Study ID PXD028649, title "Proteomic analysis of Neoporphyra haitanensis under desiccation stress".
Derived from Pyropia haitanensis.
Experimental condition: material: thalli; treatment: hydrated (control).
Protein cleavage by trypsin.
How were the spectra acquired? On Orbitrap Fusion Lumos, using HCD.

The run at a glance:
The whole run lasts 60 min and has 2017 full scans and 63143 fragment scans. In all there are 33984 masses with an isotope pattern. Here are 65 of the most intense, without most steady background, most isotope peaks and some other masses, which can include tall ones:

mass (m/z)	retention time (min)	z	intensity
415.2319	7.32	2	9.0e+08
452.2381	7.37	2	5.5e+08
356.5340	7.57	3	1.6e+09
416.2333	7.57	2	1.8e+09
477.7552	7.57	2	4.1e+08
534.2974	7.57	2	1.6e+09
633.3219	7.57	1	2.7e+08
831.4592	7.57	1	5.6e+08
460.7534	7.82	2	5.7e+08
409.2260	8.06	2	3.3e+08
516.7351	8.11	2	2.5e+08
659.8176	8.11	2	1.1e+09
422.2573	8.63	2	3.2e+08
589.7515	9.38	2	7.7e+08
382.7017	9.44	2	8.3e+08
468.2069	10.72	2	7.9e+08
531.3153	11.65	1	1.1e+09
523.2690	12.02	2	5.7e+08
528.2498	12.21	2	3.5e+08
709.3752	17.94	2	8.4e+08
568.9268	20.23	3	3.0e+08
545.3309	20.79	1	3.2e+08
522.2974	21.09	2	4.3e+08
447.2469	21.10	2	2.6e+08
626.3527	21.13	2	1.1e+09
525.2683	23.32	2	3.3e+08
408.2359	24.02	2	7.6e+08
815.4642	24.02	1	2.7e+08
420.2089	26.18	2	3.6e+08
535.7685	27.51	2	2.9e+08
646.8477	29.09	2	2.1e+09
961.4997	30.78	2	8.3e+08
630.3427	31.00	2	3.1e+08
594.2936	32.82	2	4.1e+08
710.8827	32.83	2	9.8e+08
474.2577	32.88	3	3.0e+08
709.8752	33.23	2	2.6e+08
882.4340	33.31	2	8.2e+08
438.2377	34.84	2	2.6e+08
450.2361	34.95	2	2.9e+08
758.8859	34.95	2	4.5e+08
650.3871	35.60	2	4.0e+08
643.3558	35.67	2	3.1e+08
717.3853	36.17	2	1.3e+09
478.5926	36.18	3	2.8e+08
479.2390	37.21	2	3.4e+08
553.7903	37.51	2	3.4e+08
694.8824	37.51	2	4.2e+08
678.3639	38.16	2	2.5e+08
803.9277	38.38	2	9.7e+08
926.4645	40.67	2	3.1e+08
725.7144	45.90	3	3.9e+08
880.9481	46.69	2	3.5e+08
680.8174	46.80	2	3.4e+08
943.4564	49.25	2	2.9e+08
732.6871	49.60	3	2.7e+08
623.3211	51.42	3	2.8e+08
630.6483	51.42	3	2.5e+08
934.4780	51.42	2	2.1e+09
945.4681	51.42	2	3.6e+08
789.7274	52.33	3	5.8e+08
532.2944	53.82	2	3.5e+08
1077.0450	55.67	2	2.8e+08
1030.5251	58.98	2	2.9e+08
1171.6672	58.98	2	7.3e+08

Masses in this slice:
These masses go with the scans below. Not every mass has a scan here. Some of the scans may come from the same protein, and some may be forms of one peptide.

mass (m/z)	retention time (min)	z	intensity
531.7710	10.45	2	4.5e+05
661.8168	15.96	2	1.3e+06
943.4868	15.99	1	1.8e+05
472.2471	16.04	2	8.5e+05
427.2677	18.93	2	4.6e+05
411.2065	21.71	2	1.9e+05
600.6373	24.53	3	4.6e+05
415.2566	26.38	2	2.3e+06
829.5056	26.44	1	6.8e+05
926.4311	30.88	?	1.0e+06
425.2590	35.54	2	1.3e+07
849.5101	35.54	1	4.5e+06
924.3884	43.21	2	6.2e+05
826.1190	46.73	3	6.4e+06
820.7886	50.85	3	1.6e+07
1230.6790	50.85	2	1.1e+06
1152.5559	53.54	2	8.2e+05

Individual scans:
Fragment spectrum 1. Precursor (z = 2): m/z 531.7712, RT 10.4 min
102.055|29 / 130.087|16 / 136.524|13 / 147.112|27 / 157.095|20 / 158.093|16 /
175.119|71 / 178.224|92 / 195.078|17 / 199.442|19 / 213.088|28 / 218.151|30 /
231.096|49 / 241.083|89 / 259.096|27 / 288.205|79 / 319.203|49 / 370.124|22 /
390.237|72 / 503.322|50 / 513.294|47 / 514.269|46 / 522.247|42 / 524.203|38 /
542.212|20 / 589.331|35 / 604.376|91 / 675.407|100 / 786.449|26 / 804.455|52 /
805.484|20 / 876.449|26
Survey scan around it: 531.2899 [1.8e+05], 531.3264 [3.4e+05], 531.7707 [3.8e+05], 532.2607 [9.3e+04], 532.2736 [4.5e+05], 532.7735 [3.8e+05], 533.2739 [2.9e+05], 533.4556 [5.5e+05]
Shortlist: none found

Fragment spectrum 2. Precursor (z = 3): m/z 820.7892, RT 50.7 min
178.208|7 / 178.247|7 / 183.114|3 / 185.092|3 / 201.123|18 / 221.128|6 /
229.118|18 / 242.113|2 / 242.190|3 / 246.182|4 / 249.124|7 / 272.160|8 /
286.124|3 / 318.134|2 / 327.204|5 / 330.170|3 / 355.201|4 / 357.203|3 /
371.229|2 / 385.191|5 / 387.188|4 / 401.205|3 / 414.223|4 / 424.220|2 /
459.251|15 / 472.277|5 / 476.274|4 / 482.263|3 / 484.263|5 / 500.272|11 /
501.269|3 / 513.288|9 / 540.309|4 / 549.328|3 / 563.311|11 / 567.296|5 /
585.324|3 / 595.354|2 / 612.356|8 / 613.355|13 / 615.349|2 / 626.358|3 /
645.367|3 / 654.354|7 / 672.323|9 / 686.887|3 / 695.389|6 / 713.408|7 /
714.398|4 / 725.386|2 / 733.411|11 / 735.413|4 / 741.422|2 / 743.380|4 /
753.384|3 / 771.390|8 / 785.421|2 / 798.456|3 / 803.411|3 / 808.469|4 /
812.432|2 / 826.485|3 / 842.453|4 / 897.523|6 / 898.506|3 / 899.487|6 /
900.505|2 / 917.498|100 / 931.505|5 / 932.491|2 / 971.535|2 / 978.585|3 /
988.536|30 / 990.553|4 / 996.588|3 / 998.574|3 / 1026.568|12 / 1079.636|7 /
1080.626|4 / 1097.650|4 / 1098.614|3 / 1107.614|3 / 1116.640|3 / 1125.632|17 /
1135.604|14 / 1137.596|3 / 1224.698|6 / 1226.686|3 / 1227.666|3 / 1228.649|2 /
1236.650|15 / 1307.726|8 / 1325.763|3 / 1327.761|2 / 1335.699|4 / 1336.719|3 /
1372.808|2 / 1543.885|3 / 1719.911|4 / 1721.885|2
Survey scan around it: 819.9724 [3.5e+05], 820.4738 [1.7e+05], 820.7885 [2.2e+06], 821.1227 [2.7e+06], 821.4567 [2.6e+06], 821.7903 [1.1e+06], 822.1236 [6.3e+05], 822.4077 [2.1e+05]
Shortlist:
1. VETGLIKPGMVVTFAPSGLSTEVK (0.99)
From: Elongation factor 1-alpha (Q8LPC4, Pyropia yezoensis)
Peak identities: 185.092 internal PS, 201.123 a_2, 221.128 internal TF-CO, 229.118 b_2, 242.113 internal PSG, 246.182 y_2, 249.124 internal TF, 272.160 internal TGL, 286.124 internal PGM, 330.170 b_3, 355.201 internal PSGL, 371.229 b_7^2, 385.191 internal PGMV, 387.188 b_4, 401.205 internal ETGL, 459.251 y_9^2, 472.277 a_5, 476.274 y_4, 482.263 b_5-H2O, 484.263 internal PGMVV, 500.272 b_5, 563.311 y_5, 595.354 b_6-H2O, 613.355 b_6, 733.411 y_7, 803.411 y_8-NH3, 812.432 b_16-NH3^2, 899.487 y_9-H2O, 917.498 y_9, 988.536 y_10, 998.574 a_10, 1026.568 b_10, 1107.614 b_11-H2O, 1116.640 y_22^2, 1125.632 b_11, 1135.604 y_11, 1224.698 b_12, 1236.650 y_12, 1307.726 b_13-H2O, 1325.763 b_13, 1335.699 y_13, 1543.885 b_15, 1719.911 y_17

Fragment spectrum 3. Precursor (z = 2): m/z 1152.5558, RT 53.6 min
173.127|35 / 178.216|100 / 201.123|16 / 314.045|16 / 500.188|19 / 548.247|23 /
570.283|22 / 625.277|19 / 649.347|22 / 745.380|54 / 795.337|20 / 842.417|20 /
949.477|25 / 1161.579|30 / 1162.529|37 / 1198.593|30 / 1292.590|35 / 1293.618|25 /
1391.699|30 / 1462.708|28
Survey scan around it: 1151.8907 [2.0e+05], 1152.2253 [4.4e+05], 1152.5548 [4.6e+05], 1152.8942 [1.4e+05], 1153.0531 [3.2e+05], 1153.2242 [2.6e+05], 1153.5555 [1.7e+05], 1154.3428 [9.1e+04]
Shortlist: unassigned

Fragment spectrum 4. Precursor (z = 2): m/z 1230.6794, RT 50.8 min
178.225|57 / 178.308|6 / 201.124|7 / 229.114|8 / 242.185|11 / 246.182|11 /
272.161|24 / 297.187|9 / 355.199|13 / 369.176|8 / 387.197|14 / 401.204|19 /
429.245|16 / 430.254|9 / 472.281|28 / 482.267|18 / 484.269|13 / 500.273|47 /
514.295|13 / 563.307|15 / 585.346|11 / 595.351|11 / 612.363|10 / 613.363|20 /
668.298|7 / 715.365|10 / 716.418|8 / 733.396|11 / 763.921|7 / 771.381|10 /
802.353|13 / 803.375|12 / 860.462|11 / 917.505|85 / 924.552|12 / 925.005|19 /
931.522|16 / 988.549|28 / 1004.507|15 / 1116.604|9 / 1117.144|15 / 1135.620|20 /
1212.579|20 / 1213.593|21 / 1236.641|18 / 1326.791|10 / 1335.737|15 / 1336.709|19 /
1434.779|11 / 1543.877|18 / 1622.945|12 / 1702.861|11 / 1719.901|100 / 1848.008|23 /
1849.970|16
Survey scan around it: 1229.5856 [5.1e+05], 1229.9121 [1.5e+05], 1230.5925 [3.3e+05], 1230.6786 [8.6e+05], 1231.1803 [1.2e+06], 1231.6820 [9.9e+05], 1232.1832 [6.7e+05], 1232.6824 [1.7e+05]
Same neutral mass as scan 2, at another charge and at about the same time. The peaks in common include that scan's y_2, y_5, y_7, y_9, y_10, y_11, y_12 and y_17.
Shortlist:
1. VETGLIKPGMVVTFAPSGLSTEVK (0.99)
From: Elongation factor 1-alpha (Q8LPC4, Pyropia yezoensis)
Peak identities: 201.124 a_2, 229.114 b_2, 246.182 y_2, 272.161 internal TGL, 355.199 internal PSGL, 369.176 b_4-H2O, 387.197 b_4, 401.204 internal ETGL, 472.281 a_5, 482.267 b_5-H2O, 500.273 b_5, 563.307 y_5, 595.351 b_6-H2O, 613.363 b_6, 733.396 y_7, 763.921 b_15-NH3^2, 860.462 y_17^2, 917.505 y_9, 988.549 y_10, 1116.604 y_22^2, 1135.620 y_11, 1236.641 y_12, 1335.737 y_13, 1434.779 y_14, 1543.877 b_15, 1702.861 y_17-NH3, 1719.901 y_17, 1848.008 y_18

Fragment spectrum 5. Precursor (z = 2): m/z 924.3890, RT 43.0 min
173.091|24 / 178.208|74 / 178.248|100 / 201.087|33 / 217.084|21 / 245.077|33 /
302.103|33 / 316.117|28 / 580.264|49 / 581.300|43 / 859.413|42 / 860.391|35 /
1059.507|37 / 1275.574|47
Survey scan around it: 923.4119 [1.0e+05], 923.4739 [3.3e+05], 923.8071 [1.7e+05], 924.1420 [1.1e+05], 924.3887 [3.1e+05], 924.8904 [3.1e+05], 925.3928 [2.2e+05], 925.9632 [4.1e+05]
Shortlist:
1. AEDEGADTAEFMFESAK (0.90)
From: Uncharacterized protein (I4F81_008654, A0ACC3C746, Pyropia yezoensis)
Peak identities: 173.091 a_2, 201.087 b_2, 302.103 internal DEG, 316.117 b_3, 581.300 y_5, 859.413 y_7, 1059.507 y_9, 1275.574 y_11

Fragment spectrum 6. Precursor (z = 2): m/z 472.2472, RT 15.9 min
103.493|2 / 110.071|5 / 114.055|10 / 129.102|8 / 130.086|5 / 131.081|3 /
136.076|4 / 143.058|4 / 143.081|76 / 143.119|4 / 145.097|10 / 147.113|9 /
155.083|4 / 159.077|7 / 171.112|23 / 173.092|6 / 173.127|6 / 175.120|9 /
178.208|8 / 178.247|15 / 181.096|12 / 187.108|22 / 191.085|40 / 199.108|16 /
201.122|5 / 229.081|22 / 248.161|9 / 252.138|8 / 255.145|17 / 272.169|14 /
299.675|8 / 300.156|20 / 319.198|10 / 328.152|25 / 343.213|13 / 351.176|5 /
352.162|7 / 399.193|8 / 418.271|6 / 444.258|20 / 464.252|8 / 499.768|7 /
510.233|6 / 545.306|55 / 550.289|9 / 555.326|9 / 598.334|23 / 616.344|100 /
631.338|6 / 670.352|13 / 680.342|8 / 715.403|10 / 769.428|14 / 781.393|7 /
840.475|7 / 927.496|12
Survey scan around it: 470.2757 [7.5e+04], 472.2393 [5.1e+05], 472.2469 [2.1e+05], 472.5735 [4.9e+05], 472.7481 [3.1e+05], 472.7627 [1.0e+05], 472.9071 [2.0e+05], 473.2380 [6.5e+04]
Shortlist:
1. (+42.01)-ADVATTAPR (0.99)
From: Uncharacterized protein (I4F81_005061, A0ACC3BXB0, Pyropia yezoensis)
Peak identities: 114.055 b_1, 143.119 internal VA-CO, 145.097 internal AT-CO, 155.083 internal AT-H2O, 171.112 internal VA, 173.092 internal AT, 175.120 y_1, 229.081 b_2, 255.145 y_2-NH3, 272.169 y_2, 300.156 a_3, 328.152 b_3, 343.213 y_3, 399.193 b_4, 444.258 y_4, 545.306 y_5, 598.334 y_6-H2O, 616.344 y_6, 715.403 y_7

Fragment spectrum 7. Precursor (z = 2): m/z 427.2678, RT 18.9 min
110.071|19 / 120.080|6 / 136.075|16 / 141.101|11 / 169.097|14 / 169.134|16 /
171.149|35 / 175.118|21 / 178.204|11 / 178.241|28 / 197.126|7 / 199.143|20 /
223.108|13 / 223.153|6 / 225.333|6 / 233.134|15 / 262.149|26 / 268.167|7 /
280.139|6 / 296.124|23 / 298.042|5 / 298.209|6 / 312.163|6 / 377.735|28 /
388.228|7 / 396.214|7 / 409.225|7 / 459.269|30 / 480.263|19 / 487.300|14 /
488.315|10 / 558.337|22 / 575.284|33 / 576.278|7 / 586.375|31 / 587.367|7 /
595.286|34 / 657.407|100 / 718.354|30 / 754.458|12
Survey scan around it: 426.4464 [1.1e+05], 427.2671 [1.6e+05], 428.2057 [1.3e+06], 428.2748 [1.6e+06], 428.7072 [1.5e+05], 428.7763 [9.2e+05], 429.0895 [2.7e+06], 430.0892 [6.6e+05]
Shortlist:
1. VPAVVNVR (0.99)
From: Uncharacterized protein (I4F81_011330, A0ACC3CG96, Pyropia yezoensis)
Peak identities: 169.134 a_2, 175.118 y_1, 197.126 b_2, 268.167 b_3, 377.735 y_7^2, 388.228 y_3, 487.300 y_4, 586.375 y_5, 657.407 y_6, 754.458 y_7

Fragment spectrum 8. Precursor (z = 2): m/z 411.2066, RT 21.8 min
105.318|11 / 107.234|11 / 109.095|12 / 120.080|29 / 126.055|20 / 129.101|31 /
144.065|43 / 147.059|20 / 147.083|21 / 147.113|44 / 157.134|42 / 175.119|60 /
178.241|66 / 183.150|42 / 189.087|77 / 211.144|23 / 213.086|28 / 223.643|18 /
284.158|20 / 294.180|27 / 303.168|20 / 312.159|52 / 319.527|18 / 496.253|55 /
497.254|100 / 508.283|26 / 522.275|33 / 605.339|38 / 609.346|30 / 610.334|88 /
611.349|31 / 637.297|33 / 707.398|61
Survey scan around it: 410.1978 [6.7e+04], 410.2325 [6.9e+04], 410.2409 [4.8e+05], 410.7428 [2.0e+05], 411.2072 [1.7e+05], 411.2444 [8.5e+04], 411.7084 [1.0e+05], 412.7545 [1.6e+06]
Shortlist: unassigned

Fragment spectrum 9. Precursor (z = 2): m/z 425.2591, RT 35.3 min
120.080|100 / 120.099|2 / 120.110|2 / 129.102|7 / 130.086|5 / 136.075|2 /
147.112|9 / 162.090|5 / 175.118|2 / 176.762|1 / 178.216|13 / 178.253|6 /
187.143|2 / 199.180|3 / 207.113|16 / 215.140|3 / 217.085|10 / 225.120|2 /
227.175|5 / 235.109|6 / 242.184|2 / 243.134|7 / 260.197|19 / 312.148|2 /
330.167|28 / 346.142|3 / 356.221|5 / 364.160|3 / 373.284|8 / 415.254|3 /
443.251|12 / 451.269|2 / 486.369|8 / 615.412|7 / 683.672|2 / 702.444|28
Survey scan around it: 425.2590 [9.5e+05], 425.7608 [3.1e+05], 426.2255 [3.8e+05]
Shortlist:
1. FSELILK (0.99)
From: Elongation factor 1-alpha (Q8LPC4, Pyropia yezoensis)
Peak identities: 120.080 Imm-F, 129.102 y_1-H2O, 130.086 y_1-NH3, 147.112 y_1, 199.180 internal LI-CO, 207.113 a_2, 215.140 internal EL-CO, 217.085 internal SE, 227.175 internal LI, 235.109 b_2, 243.134 internal EL, 260.197 y_2, 330.167 internal SEL, 346.142 b_3-H2O, 356.221 internal ELI, 364.160 b_3, 373.284 y_3, 443.251 internal SELI, 486.369 y_4, 615.412 y_5, 702.444 y_6

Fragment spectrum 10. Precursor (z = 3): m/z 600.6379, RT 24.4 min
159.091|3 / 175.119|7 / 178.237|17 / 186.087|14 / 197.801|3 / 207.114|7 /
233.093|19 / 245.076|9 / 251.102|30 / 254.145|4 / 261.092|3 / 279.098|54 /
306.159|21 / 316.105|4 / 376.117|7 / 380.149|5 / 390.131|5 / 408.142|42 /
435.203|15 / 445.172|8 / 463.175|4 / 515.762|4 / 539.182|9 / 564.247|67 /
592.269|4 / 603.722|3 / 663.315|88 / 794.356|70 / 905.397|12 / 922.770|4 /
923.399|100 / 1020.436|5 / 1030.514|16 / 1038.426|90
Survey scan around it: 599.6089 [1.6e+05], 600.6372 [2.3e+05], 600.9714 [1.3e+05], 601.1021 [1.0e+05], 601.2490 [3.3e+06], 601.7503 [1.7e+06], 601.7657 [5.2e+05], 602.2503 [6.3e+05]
Shortlist: no confident match
Seems to contain ions of: YDEMVEEMR, 2+, precursor 601.25. Ions: 175.119 y_1, 279.098 b_2, 306.159 y_2, 408.142 b_3, 435.203 y_3, 539.182 b_4, 564.247 y_4, 663.315 y_5, 794.356 y_6, 923.399 y_7, 1038.426 y_8

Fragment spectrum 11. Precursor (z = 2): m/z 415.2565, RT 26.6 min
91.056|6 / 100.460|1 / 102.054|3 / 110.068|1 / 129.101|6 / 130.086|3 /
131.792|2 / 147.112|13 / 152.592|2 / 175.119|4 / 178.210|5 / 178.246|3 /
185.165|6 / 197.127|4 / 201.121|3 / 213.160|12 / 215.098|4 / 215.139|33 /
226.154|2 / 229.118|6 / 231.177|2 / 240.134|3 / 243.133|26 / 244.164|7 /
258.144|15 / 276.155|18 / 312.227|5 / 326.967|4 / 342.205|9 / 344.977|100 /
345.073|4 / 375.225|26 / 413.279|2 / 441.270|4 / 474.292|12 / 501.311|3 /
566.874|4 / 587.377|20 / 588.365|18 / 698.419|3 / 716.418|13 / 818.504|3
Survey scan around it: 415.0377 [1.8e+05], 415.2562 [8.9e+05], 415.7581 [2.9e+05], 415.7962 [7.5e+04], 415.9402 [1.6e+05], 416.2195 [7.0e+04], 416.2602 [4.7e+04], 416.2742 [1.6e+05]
Shortlist:
1. LELVVEK (0.99)
From: Uncharacterized protein (I4F81_010131, A0ACC3CCB2, Pyropia yezoensis)
Peak identities: 102.054 Imm-E, 129.101 y_1-H2O, 130.086 y_1-NH3, 147.112 y_1, 185.165 internal LV-CO, 213.160 internal LV, 215.139 a_2, 229.118 internal VE, 243.133 b_2, 258.144 y_2-H2O, 276.155 y_2, 312.227 internal LVV, 342.205 internal ELV, 375.225 y_3, 441.270 internal ELVV, 474.292 y_4, 587.377 y_5, 716.418 y_6

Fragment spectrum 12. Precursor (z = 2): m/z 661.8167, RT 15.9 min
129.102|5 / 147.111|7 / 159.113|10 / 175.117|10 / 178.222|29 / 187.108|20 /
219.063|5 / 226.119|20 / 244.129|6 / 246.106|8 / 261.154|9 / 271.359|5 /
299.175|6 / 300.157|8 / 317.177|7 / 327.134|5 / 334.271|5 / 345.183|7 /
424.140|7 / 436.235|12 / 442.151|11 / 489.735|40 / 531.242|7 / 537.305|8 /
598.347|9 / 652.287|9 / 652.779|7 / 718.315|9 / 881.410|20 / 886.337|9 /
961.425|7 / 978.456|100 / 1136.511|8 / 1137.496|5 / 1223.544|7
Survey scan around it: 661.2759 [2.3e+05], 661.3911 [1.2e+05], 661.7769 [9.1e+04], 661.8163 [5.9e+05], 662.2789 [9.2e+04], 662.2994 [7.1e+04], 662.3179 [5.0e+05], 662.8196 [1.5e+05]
Shortlist:
1. VSGTPGGDDYLNK (0.99)
From: Uncharacterized protein (I4F81_010131, A0ACC3CCB2, Pyropia yezoensis)
Peak identities: 129.102 y_1-H2O, 147.111 y_1, 159.113 a_2, 187.108 b_2, 226.119 b_3-H2O, 244.129 b_3, 246.106 internal SGT, 261.154 y_2, 345.183 b_4, 489.735 y_9^2, 531.242 y_10-H2O^2, 537.305 y_4, 881.410 y_8, 961.425 y_9-NH3, 978.456 y_9, 1136.511 y_11, 1223.544 y_12

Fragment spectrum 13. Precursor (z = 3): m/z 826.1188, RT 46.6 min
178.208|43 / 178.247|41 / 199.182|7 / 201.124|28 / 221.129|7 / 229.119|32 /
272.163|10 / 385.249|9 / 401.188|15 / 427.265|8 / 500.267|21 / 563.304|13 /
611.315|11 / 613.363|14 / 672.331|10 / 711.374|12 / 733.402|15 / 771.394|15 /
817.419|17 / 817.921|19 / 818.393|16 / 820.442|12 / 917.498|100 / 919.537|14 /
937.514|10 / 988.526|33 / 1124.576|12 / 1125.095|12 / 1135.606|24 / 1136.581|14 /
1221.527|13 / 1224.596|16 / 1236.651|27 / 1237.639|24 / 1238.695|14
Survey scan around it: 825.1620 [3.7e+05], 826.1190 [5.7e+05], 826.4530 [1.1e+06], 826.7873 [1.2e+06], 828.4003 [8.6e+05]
Compared with scan 2, the neutral mass is about 15.99 Da heavier. Shared peaks include that scan's b_5, b_6, y_5, y_7, y_9, y_10, y_11 and y_12.
Shortlist:
1. VETGLIKPGM(+15.99)VVTFAPSGLSTEVK (0.90)
From: Elongation factor 1-alpha (Q8LPC4, Pyropia yezoensis)
Peak identities: 201.124 a_2, 229.119 b_2, 272.163 internal TGL, 401.188 internal PGM(+15.99)V, 500.267 b_5, 563.304 y_5, 613.363 b_6, 733.402 y_7, 820.442 y_8, 917.498 y_9, 988.526 y_10, 1135.606 y_11, 1236.651 y_12

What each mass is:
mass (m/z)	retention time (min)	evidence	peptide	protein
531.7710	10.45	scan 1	not assigned	-
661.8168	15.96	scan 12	VSGTPGGDDYLNK	Uncharacterized protein (A0ACC3CCB2)
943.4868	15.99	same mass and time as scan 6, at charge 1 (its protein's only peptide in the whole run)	(+42.01)-ADVATTAPR	Uncharacterized protein (A0ACC3BXB0) (rests on one peptide)
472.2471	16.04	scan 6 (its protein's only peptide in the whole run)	(+42.01)-ADVATTAPR	Uncharacterized protein (A0ACC3BXB0) (rests on one peptide)
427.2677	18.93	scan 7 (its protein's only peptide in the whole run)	VPAVVNVR	Uncharacterized protein (A0ACC3CG96) (rests on one peptide)
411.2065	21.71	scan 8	not assigned	-
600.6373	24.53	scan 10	not assigned	-
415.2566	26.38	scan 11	LELVVEK	Uncharacterized protein (A0ACC3CCB2)
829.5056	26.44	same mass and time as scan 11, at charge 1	LELVVEK	Uncharacterized protein (A0ACC3CCB2)
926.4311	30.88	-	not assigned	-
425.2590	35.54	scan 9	FSELILK	Elongation factor 1-alpha (Q8LPC4)
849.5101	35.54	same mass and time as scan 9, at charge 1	FSELILK	Elongation factor 1-alpha (Q8LPC4)
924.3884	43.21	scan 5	AEDEGADTAEFMFESAK	Uncharacterized protein (A0ACC3C746)
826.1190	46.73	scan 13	VETGLIKPGM(+15.99)VVTFAPSGLSTEVK	Elongation factor 1-alpha (Q8LPC4)
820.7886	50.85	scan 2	VETGLIKPGMVVTFAPSGLSTEVK	Elongation factor 1-alpha (Q8LPC4)
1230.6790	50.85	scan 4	VETGLIKPGMVVTFAPSGLSTEVK	Elongation factor 1-alpha (Q8LPC4)
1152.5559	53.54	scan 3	not assigned	-

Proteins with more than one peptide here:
- Scans 2, 4, 9 and 13: 2 peptides of Elongation factor 1-alpha (Q8LPC4, Pyropia yezoensis). These scans cover residues 259-282 and 364-370 of its 449 residues.
- Scans 11 and 12: 2 peptides of Uncharacterized protein (I4F81_010131, A0ACC3CCB2, Pyropia yezoensis). These scans cover residues 47-59 and 202-208 of its 273 residues.